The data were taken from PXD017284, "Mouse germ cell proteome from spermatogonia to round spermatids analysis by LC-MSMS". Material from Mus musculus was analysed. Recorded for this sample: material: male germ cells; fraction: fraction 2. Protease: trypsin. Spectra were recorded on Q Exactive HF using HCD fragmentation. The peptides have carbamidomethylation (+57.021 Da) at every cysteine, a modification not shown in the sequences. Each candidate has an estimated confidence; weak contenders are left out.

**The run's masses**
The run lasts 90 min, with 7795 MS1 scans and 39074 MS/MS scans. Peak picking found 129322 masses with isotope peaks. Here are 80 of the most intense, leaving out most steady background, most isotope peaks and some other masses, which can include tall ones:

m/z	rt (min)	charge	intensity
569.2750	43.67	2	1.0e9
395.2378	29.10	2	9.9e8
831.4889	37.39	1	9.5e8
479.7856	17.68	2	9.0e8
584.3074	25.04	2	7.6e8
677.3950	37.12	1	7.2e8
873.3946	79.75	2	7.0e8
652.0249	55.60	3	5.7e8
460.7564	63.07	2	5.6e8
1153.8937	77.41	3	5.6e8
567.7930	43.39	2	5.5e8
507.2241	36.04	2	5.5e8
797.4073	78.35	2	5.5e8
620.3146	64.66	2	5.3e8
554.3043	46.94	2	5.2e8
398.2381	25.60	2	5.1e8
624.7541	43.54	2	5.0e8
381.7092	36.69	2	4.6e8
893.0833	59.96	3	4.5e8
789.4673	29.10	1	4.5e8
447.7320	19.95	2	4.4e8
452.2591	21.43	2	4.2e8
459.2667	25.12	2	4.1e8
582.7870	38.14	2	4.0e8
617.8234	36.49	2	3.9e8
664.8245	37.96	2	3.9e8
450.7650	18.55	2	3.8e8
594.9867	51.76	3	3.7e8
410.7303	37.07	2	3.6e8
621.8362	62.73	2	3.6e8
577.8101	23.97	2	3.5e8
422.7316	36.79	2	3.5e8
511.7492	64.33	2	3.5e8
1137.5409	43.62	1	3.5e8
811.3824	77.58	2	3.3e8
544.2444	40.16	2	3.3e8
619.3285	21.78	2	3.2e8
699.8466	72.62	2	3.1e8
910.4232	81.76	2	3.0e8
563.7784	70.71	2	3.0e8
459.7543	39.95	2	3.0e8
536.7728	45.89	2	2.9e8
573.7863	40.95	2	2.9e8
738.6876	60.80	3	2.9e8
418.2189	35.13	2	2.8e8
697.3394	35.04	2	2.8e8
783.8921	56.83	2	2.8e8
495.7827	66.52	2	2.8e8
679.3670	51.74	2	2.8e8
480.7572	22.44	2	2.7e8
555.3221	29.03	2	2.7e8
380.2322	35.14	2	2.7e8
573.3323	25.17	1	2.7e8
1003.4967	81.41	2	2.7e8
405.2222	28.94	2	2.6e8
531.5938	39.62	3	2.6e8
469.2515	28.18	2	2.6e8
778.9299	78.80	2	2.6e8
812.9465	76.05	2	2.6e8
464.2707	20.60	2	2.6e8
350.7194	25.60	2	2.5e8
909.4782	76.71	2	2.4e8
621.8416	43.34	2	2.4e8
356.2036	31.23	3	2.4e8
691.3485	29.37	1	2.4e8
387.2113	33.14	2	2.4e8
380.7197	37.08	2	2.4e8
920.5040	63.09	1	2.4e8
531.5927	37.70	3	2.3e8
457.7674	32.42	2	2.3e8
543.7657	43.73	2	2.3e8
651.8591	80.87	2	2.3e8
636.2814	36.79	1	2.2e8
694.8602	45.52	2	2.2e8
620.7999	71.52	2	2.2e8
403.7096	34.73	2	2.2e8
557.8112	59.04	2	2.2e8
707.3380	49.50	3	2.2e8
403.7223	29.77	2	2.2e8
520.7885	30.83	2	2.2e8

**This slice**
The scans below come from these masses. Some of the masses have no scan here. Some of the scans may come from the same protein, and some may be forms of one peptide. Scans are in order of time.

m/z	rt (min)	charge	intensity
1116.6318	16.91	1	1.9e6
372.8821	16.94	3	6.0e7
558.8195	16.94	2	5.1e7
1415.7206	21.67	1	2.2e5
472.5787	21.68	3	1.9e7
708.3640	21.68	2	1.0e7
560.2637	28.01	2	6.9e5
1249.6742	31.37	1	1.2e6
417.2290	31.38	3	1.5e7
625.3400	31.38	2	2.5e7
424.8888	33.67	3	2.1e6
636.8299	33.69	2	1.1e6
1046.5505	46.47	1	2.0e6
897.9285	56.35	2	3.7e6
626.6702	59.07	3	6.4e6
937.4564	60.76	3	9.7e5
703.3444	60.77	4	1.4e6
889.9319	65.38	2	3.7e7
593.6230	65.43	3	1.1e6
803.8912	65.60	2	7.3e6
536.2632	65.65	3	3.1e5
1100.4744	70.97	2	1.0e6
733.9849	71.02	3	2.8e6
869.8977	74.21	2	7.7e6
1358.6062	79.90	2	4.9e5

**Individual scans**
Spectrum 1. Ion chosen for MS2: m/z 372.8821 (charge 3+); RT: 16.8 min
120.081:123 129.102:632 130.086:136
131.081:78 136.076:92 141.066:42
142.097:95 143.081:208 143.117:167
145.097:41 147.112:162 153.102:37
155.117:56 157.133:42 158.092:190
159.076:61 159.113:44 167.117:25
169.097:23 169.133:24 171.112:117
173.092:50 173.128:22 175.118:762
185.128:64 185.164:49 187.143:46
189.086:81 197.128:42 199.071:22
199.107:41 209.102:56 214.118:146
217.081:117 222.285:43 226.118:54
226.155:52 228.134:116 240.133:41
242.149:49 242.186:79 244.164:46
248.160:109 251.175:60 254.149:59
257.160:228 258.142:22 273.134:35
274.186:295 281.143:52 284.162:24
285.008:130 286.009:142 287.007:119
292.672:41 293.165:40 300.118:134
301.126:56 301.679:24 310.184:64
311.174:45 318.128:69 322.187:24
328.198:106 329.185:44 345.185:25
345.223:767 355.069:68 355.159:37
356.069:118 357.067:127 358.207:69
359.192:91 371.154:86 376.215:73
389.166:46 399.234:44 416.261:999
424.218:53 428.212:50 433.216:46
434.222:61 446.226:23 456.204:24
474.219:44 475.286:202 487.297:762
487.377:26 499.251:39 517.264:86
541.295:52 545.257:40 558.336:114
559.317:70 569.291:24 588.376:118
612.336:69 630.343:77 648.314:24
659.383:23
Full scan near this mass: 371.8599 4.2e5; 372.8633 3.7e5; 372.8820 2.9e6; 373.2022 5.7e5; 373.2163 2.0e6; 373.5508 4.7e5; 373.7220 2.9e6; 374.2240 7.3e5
Call: LKSETAAAAVR [0.98]
Protein: Ubiquitin-like modifier-activating enzyme 1 Y (Uba1y, P31254)
Peak assignments: int. AA = 143.081, int. AV-CO = 143.117, int. TA-CO = 145.097, y1-NH3 = 158.092, int. AV = 171.112, int. TA = 173.092, y1 = 175.118, int. SE-CO = 189.086, int. SE-H2O = 199.071, int. AAA = 214.118, int. SE = 217.081, int. AAV = 242.149, b2 = 242.186, y2-NH3 = 257.160, y2 = 274.186, int. SET-H2O = 300.118, int. SET = 318.128, y3-NH3 = 328.198, y3 = 345.223, int. SETA = 389.166, y4-NH3 = 399.234, y4 = 416.261, int. KSET = 446.226, y5 = 487.297, b5-H2O = 541.295, y6 = 558.336, b6-H2O = 612.336, b6 = 630.343, y7 = 659.383

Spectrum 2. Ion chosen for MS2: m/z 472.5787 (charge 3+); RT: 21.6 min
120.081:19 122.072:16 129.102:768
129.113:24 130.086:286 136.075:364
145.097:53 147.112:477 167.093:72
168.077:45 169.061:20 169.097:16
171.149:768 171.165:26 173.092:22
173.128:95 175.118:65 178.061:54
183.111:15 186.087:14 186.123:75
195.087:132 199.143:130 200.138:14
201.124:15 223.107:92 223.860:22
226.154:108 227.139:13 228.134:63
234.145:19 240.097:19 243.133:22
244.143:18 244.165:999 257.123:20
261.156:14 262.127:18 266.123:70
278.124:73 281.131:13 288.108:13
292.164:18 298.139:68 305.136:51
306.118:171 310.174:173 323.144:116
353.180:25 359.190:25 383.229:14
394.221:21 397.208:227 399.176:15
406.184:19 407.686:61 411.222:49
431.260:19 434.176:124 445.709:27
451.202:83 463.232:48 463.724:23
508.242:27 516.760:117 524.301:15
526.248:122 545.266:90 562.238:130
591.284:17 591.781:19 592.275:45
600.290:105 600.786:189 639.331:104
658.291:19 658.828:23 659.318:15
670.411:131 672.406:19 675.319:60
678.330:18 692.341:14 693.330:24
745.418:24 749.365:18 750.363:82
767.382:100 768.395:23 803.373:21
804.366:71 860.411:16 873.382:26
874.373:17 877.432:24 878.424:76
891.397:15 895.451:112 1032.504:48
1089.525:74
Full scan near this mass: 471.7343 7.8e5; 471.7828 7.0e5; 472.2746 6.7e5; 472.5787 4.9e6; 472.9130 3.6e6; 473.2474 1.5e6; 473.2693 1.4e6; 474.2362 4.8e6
Call: VVQGHQQLESYK [0.99]
Protein: Ubiquitin-like modifier-activating enzyme 1 Y (Uba1y, P31254)
Peak assignments: y1-H2O = 129.102, y1-NH3 = 130.086, imm Y = 136.075, y1 = 147.112, int. GH-CO = 167.093, a2 = 171.149, int. QG = 186.087, int. GH = 195.087, b2 = 199.143, int. VQ-CO = 200.138, int. VQ = 228.134, int. LE = 243.133, int. QQ = 257.123, int. HQ = 266.123, y2-H2O = 292.164, y2 = 310.174, int. QGH = 323.144, y3 = 397.208, int. QGHQ = 451.202, y4-H2O = 508.242, y8^2 = 516.760, y4 = 526.248, y9^2 = 545.266, y10-H2O^2 = 600.290, y10-NH3^2 = 600.786, y5 = 639.331, y11^2 = 658.828, y6-NH3 = 750.363, y6 = 767.382, y7-H2O = 877.432, y7-NH3 = 878.424, y7 = 895.451, y8 = 1032.504, y9 = 1089.525

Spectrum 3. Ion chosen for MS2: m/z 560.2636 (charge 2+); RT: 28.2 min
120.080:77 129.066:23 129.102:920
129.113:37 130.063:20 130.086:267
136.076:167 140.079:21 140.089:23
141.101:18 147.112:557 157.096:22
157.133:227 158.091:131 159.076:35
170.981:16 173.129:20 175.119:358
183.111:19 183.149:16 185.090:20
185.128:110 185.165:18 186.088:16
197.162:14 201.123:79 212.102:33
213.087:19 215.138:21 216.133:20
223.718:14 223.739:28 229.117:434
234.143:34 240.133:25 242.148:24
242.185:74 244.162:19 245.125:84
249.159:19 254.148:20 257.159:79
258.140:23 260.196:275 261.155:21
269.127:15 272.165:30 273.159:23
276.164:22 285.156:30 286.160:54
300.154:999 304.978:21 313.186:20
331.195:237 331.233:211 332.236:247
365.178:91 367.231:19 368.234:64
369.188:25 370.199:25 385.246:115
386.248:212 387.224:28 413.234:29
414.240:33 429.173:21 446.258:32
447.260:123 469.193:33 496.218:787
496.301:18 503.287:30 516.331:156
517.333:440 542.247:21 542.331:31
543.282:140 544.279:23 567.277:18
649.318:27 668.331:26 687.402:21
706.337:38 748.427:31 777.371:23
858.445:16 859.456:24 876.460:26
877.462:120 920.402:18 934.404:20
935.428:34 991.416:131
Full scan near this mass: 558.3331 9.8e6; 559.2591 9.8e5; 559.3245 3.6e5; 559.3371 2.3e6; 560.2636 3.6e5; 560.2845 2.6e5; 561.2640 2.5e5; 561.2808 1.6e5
Call: unassigned

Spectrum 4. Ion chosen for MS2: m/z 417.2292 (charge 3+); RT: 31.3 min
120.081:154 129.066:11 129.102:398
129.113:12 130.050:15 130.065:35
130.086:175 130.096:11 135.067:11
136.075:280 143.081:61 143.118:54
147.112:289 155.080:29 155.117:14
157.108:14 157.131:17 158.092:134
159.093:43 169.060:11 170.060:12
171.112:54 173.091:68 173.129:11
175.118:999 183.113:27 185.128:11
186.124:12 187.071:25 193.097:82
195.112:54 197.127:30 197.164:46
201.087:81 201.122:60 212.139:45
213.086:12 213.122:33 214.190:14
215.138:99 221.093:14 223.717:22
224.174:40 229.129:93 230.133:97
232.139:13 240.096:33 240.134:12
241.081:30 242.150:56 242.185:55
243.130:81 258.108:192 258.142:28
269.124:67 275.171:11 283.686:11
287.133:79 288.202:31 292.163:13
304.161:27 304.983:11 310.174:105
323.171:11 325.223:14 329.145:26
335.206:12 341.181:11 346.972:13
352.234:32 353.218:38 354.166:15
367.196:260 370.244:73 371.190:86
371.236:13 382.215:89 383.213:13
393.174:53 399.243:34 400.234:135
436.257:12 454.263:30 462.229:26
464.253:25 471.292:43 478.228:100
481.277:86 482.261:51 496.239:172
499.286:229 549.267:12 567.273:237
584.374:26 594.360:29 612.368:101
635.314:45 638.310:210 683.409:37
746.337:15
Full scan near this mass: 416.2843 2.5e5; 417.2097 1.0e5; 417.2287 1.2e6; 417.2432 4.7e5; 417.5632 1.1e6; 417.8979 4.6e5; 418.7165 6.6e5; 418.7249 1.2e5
Call: KLQELAAEGYK [0.99]
Protein: Bifunctional polynucleotide phosphatase/kinase (Pnkp, Q9JLV6)
Peak assignments: y1-H2O = 129.102, y1-NH3 = 130.086, imm Y = 136.075, y1 = 147.112, a2 = 214.190, b2-H2O = 224.174, int. AEG-H2O = 240.096, b2 = 242.185, int. AEG = 258.108, y2-H2O = 292.163, y2 = 310.174, int. AAEG = 329.145, b3-H2O = 352.234, b3-NH3 = 353.218, y3 = 367.196, b3 = 370.244, int. LQE = 371.190, a4 = 471.292, y4-H2O = 478.228, b4-H2O = 481.277, b4-NH3 = 482.261, y4 = 496.239, b4 = 499.286, y5-H2O = 549.267, y5 = 567.273, a5 = 584.374, b5-H2O = 594.360, b5 = 612.368, y6 = 638.310, b6 = 683.409

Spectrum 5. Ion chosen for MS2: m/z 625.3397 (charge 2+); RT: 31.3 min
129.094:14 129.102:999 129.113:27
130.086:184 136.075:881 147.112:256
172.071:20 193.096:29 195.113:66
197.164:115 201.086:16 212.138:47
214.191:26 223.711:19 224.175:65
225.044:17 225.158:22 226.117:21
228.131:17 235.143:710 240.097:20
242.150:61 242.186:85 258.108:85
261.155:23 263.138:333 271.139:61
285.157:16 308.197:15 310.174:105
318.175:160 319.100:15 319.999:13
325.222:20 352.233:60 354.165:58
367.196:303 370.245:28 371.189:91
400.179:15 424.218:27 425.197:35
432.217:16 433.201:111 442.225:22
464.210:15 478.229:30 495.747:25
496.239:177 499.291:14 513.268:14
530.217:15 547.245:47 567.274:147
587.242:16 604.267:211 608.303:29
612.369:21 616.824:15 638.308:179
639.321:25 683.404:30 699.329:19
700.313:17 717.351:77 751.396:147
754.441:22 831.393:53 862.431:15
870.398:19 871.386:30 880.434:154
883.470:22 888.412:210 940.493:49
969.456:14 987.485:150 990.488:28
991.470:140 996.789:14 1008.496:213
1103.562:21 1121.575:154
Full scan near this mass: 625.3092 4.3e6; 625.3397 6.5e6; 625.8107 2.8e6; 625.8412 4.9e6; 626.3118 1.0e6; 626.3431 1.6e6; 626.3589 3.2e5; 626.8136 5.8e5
Same neutral mass as scan 4, in a different charge state and at about the same time. Recurring here: scan 4's b5, b6, y1, y2, y3, y4, y5 and y6.
Call: KLQELAAEGYK [0.99]
Protein: Bifunctional polynucleotide phosphatase/kinase (Pnkp, Q9JLV6)
Peak assignments: y1-H2O = 129.102, y1-NH3 = 130.086, imm Y = 136.075, y1 = 147.112, int. AE = 201.086, a2 = 214.191, b2-H2O = 224.175, b2-NH3 = 225.158, int. QE-H2O = 240.097, int. LQ = 242.150, b2 = 242.186, int. QE = 258.108, y2 = 310.174, b3-H2O = 352.233, y3 = 367.196, b3 = 370.245, int. LQE = 371.189, int. QELA = 442.225, y4-H2O = 478.229, y9-H2O^2 = 495.747, y4 = 496.239, b4 = 499.291, y5 = 567.274, b5 = 612.369, prec-NH3^2 = 616.824, y6 = 638.308, b6 = 683.404, y7 = 751.396, b7 = 754.441, y8-H2O = 862.431, y8 = 880.434, b9 = 940.493, y9-H2O = 990.488, y9-NH3 = 991.470, y9 = 1008.496, b10 = 1103.562, y10 = 1121.575

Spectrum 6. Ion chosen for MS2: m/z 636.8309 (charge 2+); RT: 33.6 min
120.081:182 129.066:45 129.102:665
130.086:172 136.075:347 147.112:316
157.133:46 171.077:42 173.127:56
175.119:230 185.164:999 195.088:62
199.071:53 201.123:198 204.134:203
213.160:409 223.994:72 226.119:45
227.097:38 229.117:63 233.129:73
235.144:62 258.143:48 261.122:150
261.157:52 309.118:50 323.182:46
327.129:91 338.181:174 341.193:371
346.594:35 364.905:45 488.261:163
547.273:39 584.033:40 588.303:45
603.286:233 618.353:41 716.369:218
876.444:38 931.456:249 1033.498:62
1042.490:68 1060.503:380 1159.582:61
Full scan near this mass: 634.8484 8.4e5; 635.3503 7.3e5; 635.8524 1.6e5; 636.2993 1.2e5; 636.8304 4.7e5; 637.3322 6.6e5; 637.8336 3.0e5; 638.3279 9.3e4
Call: IVESQIN(+0.98)FHGK [0.99]
Protein: Deleted in azoospermia-like (Dazl, Q64368)
Peak assignments: imm F = 120.081, y1-H2O = 129.102, y1-NH3 = 130.086, y1 = 147.112, a2 = 185.164, int. HG = 195.088, int. VE-CO = 201.123, y2 = 204.134, b2 = 213.160, int. VE = 229.117, y3-H2O = 323.182, y3 = 341.193, y4 = 488.261, y5 = 603.286, y6 = 716.369, y8 = 931.456, y9-H2O = 1042.490, y9 = 1060.503, y10 = 1159.582

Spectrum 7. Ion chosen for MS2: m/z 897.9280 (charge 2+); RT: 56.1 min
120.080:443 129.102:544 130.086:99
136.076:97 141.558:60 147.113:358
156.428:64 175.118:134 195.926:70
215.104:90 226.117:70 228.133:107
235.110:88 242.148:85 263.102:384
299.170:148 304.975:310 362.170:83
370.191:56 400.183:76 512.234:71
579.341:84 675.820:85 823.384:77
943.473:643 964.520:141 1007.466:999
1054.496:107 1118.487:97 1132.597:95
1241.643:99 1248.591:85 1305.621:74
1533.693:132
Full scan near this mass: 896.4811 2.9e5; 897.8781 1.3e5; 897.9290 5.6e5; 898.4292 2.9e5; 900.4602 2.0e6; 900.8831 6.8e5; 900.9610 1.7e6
Call: FDVQGLQPSGEEM(+15.99)TLK [0.90]
Protein: Ubiquitin-like modifier-activating enzyme 1 Y (Uba1y, P31254)
Peak assignments: imm F = 120.080, y1-H2O = 129.102, y1-NH3 = 130.086, y1 = 147.113, int. DV = 215.104, int. QP = 226.117, int. VQ = 228.133, a2 = 235.110, int. LQ = 242.148, b2 = 263.102, int. QGL = 299.170, b3 = 362.170, int. DVQG = 400.183, y7 = 823.384, y9-CH4SO = 943.473, y9 = 1007.466, y10-NH3 = 1118.487, y12 = 1305.621

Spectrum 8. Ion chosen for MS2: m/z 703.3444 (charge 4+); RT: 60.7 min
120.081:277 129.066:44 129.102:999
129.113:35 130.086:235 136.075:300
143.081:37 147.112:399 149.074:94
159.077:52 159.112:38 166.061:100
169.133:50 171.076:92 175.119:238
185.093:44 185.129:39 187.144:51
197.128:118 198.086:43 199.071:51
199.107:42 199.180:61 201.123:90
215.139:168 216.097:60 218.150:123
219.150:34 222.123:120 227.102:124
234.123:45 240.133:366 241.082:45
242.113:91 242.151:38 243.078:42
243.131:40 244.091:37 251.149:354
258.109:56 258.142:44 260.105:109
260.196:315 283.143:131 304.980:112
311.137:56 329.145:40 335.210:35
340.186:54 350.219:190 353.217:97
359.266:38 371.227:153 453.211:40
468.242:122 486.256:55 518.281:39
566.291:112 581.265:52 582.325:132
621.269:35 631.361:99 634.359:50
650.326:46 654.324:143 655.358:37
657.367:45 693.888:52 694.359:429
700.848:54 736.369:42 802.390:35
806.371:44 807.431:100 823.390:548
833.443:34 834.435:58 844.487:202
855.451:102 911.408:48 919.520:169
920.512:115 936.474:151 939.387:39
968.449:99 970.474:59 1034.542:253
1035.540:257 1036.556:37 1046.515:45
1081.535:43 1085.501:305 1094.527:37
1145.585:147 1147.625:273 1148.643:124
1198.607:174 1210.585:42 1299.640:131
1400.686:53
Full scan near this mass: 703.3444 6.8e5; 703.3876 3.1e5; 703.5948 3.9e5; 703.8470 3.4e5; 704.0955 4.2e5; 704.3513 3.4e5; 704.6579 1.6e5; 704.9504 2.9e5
Call: IHVSEQELQSTSATTIDDSHLEELK [0.99]
Protein: Ubiquitin-like modifier-activating enzyme 1 Y (Uba1y, P31254)
Peak assignments: y1-H2O = 129.102, y1-NH3 = 130.086, y1 = 147.112, b2 = 251.149, y2 = 260.196, b3 = 350.219, y3-H2O = 371.227, int. HVSE = 453.211, y4 = 518.281, b5 = 566.291, y5 = 631.361, y11^2 = 650.326, b6 = 694.359, y12^2 = 700.848, y13^2 = 736.369, b7-NH3 = 806.371, b7 = 823.390, y7 = 855.451, b8 = 936.474, y8 = 970.474, b9-H2O = 1046.515, y9 = 1085.501, y10 = 1198.607, y11 = 1299.640, y12 = 1400.686

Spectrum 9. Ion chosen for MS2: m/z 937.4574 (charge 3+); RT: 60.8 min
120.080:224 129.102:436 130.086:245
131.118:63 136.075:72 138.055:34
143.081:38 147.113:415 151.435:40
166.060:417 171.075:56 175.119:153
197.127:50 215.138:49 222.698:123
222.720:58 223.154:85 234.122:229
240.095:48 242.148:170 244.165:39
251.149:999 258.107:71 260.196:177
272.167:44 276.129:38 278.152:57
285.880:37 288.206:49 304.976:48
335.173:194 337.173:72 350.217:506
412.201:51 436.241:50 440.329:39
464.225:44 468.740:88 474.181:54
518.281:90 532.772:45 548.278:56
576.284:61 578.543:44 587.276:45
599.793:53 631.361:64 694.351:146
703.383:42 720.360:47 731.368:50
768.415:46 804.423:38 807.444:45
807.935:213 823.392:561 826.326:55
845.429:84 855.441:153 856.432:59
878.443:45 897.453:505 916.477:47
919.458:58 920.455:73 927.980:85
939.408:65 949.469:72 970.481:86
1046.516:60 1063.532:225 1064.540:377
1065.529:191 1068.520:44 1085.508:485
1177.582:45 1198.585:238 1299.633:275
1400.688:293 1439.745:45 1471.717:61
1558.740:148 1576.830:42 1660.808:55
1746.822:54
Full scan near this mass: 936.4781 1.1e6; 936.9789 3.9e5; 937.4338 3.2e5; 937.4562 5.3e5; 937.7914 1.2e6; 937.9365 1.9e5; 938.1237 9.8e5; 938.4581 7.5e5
Same neutral mass as scan 8, at another charge and at about the same time. The peaks in common include that scan's y4, y5, y7, y8, y9, y10, y11 and y12.
Call: IHVSEQELQSTSATTIDDSHLEELK [0.99]
Protein: Ubiquitin-like modifier-activating enzyme 1 Y (Uba1y, P31254)
Peak assignments: y1-H2O = 129.102, y1-NH3 = 130.086, y1 = 147.113, int. TI-H2O = 197.127, int. TI = 215.138, a2 = 223.154, int. EQ-H2O = 240.095, int. LQ = 242.148, b2 = 251.149, int. EQ = 258.107, y2 = 260.196, b3 = 350.217, b7^2 = 412.201, b8^2 = 468.740, int. SEQE = 474.181, y4 = 518.281, b9^2 = 532.772, b5-H2O = 548.278, b10^2 = 576.284, y10^2 = 599.793, y5 = 631.361, b6 = 694.351, y6 = 768.415, b7 = 823.392, y7 = 855.441, b8-NH3 = 919.458, y8 = 970.481, b9-H2O = 1046.516, b9 = 1064.540, y9 = 1085.508, y10 = 1198.585, y11 = 1299.633, y12 = 1400.688, y13 = 1471.717, y14 = 1558.740, y16 = 1746.822

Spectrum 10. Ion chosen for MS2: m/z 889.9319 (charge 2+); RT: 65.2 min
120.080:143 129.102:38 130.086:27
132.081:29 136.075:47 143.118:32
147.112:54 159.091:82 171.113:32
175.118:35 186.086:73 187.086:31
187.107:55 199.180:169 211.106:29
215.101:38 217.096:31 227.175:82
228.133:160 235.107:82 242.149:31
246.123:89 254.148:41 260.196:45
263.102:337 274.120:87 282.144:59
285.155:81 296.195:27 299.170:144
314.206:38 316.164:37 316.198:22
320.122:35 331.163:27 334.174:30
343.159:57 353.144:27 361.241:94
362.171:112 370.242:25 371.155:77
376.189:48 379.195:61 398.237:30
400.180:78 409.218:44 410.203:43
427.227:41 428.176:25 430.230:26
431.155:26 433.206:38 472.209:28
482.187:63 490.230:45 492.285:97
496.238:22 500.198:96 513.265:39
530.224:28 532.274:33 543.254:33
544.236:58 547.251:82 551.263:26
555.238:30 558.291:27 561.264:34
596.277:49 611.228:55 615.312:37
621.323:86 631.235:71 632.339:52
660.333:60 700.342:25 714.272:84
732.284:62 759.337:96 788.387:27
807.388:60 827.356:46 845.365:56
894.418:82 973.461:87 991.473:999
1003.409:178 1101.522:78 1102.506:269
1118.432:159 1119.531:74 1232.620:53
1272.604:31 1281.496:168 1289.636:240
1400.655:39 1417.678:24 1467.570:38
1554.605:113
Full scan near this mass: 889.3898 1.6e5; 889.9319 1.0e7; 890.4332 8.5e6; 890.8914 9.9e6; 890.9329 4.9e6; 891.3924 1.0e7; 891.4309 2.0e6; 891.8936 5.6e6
Relative to scan 7, the neutral mass is about 15.99 Da lighter. Recurring here: scan 7's b2, b3 and y1. Moved by the same mass: scan 7's y7 to 807.388, y9 to 991.473, y12 to 1289.636.
Call: FDVQGLQPSGEEMTLK [0.99]
Protein: Ubiquitin-like modifier-activating enzyme 1 Y (Uba1y, P31254)
Peak assignments: imm F = 120.080, y1-H2O = 129.102, y1-NH3 = 130.086, int. GL-CO = 143.118, y1 = 147.112, int. GL = 171.113, int. QG = 186.086, int. DV-CO = 187.107, int. DV = 215.101, int. VQ = 228.133, a2 = 235.107, int. LQ = 242.149, y2 = 260.196, b2 = 263.102, int. VQG = 285.155, int. QGL = 299.170, a3 = 334.174, int. DVQ = 343.159, y3 = 361.241, b3 = 362.171, int. PSGE = 371.155, int. VQGL = 398.237, int. DVQG = 400.180, int. QGLQ = 427.227, b4 = 490.230, y4 = 492.285, y9^2 = 496.238, int. PSGEE = 500.198, b5-NH3 = 530.224, b5 = 547.251, y10-H2O^2 = 551.263, y5 = 621.323, int. PSGEEM = 631.235, a6 = 632.339, b6 = 660.333, y13-H2O^2 = 700.342, b7 = 788.387, y7 = 807.388, y8 = 894.418, y9-H2O = 973.461, y9 = 991.473, y10-H2O = 1101.522, y10-NH3 = 1102.506, y10 = 1119.531, y11 = 1232.620, y12-NH3 = 1272.604, y12 = 1289.636, y13-NH3 = 1400.655, y13 = 1417.678

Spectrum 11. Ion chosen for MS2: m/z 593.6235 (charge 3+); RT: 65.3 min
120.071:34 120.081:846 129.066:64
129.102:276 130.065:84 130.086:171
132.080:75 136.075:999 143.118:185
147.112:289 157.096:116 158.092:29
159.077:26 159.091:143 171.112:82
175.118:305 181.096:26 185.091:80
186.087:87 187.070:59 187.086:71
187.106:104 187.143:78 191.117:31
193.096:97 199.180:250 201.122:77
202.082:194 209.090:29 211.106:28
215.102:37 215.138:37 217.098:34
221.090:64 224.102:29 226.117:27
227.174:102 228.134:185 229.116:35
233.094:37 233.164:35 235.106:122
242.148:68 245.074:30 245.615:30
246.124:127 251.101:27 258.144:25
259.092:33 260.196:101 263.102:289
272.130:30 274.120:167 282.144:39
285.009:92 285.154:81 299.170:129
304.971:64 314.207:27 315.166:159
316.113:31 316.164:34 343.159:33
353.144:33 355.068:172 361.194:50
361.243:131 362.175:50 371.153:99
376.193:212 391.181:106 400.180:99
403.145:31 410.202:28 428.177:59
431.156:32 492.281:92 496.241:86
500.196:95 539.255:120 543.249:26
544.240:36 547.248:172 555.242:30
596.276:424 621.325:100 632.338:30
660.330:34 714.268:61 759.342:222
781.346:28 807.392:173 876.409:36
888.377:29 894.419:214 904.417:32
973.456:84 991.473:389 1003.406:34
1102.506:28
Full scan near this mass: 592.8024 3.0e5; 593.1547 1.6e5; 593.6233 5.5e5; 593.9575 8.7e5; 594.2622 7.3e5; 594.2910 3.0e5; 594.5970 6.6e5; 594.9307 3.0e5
Same neutral mass as scan 10, in a different charge state and at about the same time. The peaks in common include scan 10's y2, y3, y4, y5, y7, y8, y9 and y9^2.
Call: FDVQGLQPSGEEMTLK [0.99]
Protein: Ubiquitin-like modifier-activating enzyme 1 Y (Uba1y, P31254)
Peak assignments: imm F = 120.081, y1-H2O = 129.102, y1-NH3 = 130.086, y1 = 147.112, a2 = 235.106, y2 = 260.196, b2 = 263.102, int. VQG = 285.154, int. QGL = 299.170, int. GEE = 316.113, int. DVQ = 343.159, y3 = 361.243, int. PSGE = 371.153, int. DVQG = 400.180, int. SGEE = 403.145, y4 = 492.281, y9^2 = 496.241, int. PSGEE = 500.196, b5 = 547.248, y5 = 621.325, a6 = 632.338, b6 = 660.330, y7 = 807.392, y8-H2O = 876.409, y8 = 894.419, y9-H2O = 973.456, y9 = 991.473, y10-NH3 = 1102.506

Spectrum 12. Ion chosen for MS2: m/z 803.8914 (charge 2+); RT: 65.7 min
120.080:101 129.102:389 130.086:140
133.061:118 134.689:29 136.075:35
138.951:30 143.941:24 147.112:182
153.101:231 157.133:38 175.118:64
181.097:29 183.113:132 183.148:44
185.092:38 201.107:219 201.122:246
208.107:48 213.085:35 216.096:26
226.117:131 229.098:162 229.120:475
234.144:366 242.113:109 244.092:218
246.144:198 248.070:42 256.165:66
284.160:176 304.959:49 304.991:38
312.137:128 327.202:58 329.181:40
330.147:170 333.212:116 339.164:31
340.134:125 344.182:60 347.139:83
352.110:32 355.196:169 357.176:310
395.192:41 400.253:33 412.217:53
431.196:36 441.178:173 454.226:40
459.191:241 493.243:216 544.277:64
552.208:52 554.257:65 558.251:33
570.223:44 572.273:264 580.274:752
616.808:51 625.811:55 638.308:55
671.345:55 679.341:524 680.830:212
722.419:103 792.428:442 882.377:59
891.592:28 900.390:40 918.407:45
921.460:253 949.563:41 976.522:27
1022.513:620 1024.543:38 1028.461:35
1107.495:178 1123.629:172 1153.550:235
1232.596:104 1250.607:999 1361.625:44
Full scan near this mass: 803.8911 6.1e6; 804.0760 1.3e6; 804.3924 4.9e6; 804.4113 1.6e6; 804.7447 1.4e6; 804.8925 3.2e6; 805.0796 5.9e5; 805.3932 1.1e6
Call: LDQPMTEIVSCVSK [0.99]
Protein: Ubiquitin-like modifier-activating enzyme 1 Y (Uba1y, P31254)
Peak assignments: y1-H2O = 129.102, y1-NH3 = 130.086, y1 = 147.112, a2 = 201.122, int. DQ-CO = 216.096, int. QP = 226.117, int. PM = 229.098, b2 = 229.120, y2 = 234.144, int. DQ = 244.092, int. SC = 248.070, int. PMT-H2O = 312.137, a3 = 329.181, int. PMT = 330.147, y3 = 333.212, b3-H2O = 339.164, int. TEI = 344.182, int. VSC = 347.139, b3 = 357.176, b4 = 454.226, int. PMTE = 459.191, y4 = 493.243, int. PMTEI = 572.273, y5 = 580.274, y11-H2O^2 = 616.808, y11^2 = 625.811, int. PMTEIV = 671.345, y6 = 679.341, y12-H2O^2 = 680.830, y7 = 792.428, y8 = 921.460, y9 = 1022.513, y10 = 1153.550, y11-H2O = 1232.596, y11 = 1250.607, y12-NH3 = 1361.625

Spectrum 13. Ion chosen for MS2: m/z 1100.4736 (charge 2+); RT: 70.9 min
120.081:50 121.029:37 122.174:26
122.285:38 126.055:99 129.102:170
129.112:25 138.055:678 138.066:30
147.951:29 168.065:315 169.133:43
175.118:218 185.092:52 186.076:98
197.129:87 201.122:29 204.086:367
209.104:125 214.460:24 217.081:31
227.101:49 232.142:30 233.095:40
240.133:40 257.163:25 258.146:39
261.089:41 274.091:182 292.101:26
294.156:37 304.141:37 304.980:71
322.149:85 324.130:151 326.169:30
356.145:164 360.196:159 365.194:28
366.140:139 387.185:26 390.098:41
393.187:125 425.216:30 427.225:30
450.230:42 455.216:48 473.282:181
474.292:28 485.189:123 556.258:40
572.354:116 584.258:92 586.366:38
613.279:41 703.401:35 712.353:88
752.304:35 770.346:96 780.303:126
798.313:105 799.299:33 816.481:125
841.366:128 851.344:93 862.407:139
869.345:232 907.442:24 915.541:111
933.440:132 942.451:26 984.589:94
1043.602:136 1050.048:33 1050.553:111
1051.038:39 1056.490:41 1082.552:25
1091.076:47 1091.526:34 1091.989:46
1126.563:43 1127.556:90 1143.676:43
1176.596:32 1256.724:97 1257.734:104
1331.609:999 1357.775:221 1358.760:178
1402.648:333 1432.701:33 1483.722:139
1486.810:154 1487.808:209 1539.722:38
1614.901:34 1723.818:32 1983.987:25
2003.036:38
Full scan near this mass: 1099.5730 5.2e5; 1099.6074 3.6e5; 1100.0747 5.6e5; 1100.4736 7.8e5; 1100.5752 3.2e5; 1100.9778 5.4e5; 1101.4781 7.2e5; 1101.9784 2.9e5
Call: EMTDPSHAPVSDMVMFSYR [0.90]
Protein: Bifunctional polynucleotide phosphatase/kinase (Pnkp, Q9JLV6)
Peak assignments: imm F = 120.081, imm R = 129.112, y1 = 175.118, a2 = 233.095, b2 = 261.089, int. PSH-H2O = 304.141, int. PSH = 322.149, int. PSHA = 393.187, y3 = 425.216, y13^2 = 770.346, b7-H2O = 780.303, b7 = 798.313, b8-H2O = 851.344, y15^2 = 862.407, b8 = 869.345, y7 = 933.440, y11 = 1331.609, y12 = 1402.648, y13 = 1539.722, y15 = 1723.818

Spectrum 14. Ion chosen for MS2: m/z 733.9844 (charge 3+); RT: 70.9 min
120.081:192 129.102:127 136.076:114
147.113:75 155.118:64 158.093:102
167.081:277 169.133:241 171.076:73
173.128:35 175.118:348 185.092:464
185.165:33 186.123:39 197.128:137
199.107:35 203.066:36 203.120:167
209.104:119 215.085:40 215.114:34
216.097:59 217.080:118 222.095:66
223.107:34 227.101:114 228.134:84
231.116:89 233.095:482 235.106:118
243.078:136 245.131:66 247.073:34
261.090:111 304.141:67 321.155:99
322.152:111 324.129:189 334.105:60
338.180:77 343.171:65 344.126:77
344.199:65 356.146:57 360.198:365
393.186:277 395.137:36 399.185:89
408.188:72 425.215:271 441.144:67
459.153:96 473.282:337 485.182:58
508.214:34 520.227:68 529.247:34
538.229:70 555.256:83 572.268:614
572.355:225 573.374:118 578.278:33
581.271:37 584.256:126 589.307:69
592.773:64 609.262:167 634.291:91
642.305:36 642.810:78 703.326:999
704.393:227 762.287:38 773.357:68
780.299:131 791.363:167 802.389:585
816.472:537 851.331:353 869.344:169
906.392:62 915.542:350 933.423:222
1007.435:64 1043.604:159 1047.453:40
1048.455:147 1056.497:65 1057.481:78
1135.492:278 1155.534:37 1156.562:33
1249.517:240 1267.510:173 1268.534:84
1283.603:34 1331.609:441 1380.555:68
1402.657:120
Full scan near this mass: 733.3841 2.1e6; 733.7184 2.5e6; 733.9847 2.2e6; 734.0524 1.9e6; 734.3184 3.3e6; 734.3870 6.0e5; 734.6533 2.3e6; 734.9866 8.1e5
Same neutral mass as scan 13, at another charge and at about the same time. The peaks in common include that scan's b2, b8, y1, y3, y7, y11 and y12.
Call: EMTDPSHAPVSDMVMFSYR [0.99]
Protein: Bifunctional polynucleotide phosphatase/kinase (Pnkp, Q9JLV6)
Peak assignments: imm F = 120.081, imm Y = 136.076, y1-NH3 = 158.093, int. PS-H2O = 167.081, y1 = 175.118, int. PS = 185.092, int. SD = 203.066, int. MV-CO = 203.120, int. HA = 209.104, int. TD = 217.080, int. MV = 231.116, a2 = 233.095, int. FS = 235.106, b2-H2O = 243.078, int. DM = 247.073, b2 = 261.090, int. PSH-H2O = 304.141, y2-NH3 = 321.155, int. PSH = 322.152, int. SDM = 334.105, y2 = 338.180, b3-H2O = 344.126, y6-NH3^2 = 393.186, int. PVSD = 399.185, y3-NH3 = 408.188, y3 = 425.215, b4-H2O = 459.153, y4-NH3 = 555.256, int. PSHAPV = 589.307, y10-NH3^2 = 609.262, y5 = 703.326, b7-H2O = 780.299, y6 = 802.389, b8-H2O = 851.331, b8 = 869.344, y7 = 933.423, b10-H2O = 1047.453, y8 = 1048.455, y9 = 1135.492, b12-H2O = 1249.517, b12 = 1267.510, y11 = 1331.609, b13-H2O = 1380.555, y12 = 1402.657
Probable co-eluting peptide: VPEEEKETNVQVLMVLGAGR, charge 3, m/z 733.39; its peaks: b2 = 197.128, y4 = 360.198, y5 = 473.282, b5 = 584.256, y8 = 816.472, y9 = 915.542, y10 = 1043.604, b11 = 1283.603

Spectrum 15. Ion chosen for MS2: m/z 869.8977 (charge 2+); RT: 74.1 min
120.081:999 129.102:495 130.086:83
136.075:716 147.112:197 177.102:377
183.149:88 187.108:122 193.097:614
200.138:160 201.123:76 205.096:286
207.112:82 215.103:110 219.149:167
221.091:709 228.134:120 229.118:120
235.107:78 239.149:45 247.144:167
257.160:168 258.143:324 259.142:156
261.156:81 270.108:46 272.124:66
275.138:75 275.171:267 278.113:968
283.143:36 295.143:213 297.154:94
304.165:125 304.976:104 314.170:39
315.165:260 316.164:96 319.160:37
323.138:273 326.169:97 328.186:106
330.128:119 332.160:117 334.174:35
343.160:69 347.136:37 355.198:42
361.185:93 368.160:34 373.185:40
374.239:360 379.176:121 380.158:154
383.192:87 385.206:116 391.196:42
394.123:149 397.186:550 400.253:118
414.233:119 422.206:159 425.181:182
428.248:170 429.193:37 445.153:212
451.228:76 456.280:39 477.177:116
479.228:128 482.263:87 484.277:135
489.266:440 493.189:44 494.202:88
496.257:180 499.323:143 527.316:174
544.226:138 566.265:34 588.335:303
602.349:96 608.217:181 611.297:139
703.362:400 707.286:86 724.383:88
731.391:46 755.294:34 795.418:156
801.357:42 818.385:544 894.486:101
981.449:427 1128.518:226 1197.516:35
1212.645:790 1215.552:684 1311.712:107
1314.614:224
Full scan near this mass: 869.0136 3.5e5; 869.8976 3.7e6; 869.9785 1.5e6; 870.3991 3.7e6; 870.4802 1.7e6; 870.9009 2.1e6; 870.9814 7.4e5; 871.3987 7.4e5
Call: GYGFVSFYN(+0.98)DVDVQK [0.99]
Protein: Deleted in azoospermia-like (Dazl, Q64368)
Peak assignments: imm F = 120.081, y1-H2O = 129.102, y1-NH3 = 130.086, imm Y = 136.075, y1 = 147.112, int. GF-CO = 177.102, int. VS = 187.108, a2 = 193.097, int. VQ-CO = 200.138, int. GF = 205.096, int. SF-CO = 207.112, int. DV = 215.103, int. FV-CO = 219.149, b2 = 221.091, int. VQ = 228.134, int. SF = 235.107, int. FV = 247.144, y2-H2O = 257.160, y2-NH3 = 258.143, y2 = 275.171, b3 = 278.113, int. GFV = 304.165, int. VDV = 314.170, int. FVS-H2O = 316.164, int. N(+0.98)DV = 330.128, int. FVS = 334.174, int. DVQ = 343.160, int. YGF = 368.160, y3 = 374.239, int. GFVS = 391.196, int. YN(+0.98)D = 394.123, a4 = 397.186, b4 = 425.181, int. N(+0.98)DVD = 445.153, y4 = 489.266, int. YN(+0.98)DV = 493.189, y5 = 588.335, y6 = 703.362, y7-NH3 = 801.357, y7 = 818.385, y8 = 981.449, y9 = 1128.518, y10 = 1215.552, y11 = 1314.614

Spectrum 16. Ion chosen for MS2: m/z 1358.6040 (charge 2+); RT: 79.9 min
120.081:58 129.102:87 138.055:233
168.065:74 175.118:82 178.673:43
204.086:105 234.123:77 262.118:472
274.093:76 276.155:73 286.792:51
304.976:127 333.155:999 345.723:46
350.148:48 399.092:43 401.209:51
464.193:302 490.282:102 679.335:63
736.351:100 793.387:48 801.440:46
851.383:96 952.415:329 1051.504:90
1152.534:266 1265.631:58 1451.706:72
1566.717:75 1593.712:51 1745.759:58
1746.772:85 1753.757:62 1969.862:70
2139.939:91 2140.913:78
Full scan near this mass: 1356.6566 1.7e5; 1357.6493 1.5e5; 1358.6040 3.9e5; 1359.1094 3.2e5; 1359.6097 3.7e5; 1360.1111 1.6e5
Call: NFAMIGLGCGEDGEITVTDMDTIEK [0.99]
Protein: Ubiquitin-like modifier-activating enzyme 1 Y (Uba1y, P31254)
Peak assignments: imm F = 120.081, y1-H2O = 129.102, a2 = 234.123, b2 = 262.118, y2 = 276.155, b3 = 333.155, b4 = 464.193, y4 = 490.282, y6 = 736.351, y7 = 851.383, y8 = 952.415, y9 = 1051.504, y10 = 1152.534, y11 = 1265.631, y13 = 1451.706, y14 = 1566.717, b17-H2O = 1746.772, y18 = 1969.862, y20 = 2139.939

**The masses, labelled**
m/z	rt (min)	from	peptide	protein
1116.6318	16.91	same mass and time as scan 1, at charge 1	LKSETAAAAVR	Uba1y
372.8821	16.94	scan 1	LKSETAAAAVR	Uba1y
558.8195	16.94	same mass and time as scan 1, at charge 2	LKSETAAAAVR	Uba1y
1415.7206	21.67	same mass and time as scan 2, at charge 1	VVQGHQQLESYK	Uba1y
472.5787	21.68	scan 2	VVQGHQQLESYK	Uba1y
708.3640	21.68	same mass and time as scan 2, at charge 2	VVQGHQQLESYK	Uba1y
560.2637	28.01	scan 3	unknown	-
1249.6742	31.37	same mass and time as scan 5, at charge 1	KLQELAAEGYK	Pnkp
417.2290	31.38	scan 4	KLQELAAEGYK	Pnkp
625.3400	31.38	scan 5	KLQELAAEGYK	Pnkp
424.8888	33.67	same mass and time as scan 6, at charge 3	IVESQIN(+0.98)FHGK	Dazl
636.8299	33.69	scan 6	IVESQIN(+0.98)FHGK	Dazl
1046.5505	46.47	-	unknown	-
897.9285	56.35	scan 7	FDVQGLQPSGEEM(+15.99)TLK	Uba1y
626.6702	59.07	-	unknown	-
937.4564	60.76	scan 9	IHVSEQELQSTSATTIDDSHLEELK	Uba1y
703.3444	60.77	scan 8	IHVSEQELQSTSATTIDDSHLEELK	Uba1y
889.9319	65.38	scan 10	FDVQGLQPSGEEMTLK	Uba1y
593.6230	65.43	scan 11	FDVQGLQPSGEEMTLK	Uba1y
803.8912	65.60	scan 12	LDQPMTEIVSCVSK	Uba1y
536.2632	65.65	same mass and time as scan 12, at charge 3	LDQPMTEIVSCVSK	Uba1y
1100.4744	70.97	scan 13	EMTDPSHAPVSDMVMFSYR	Pnkp
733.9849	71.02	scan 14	EMTDPSHAPVSDMVMFSYR	Pnkp
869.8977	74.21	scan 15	GYGFVSFYN(+0.98)DVDVQK	Dazl
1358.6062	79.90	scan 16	NFAMIGLGCGEDGEITVTDMDTIEK	Uba1y

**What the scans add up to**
- Scans 1, 2, 7, 8, 9, 10, 11, 12 and 16: 6 peptides of Ubiquitin-like modifier-activating enzyme 1 Y (Uba1y, P31254). These scans cover residues 485-509, 526-536, 806-830, 912-923, 958-973 and 1011-1024 of its 1058 residues.
- Scans 4, 5, 13 and 14: 2 peptides of Bifunctional polynucleotide phosphatase/kinase (Pnkp, Q9JLV6). These scans cover residues 201-211 and 464-482 of its 522 residues.
- Scans 6 and 15: 2 peptides of Deleted in azoospermia-like (Dazl, Q64368). These scans cover residues 81-106 of its 298 residues.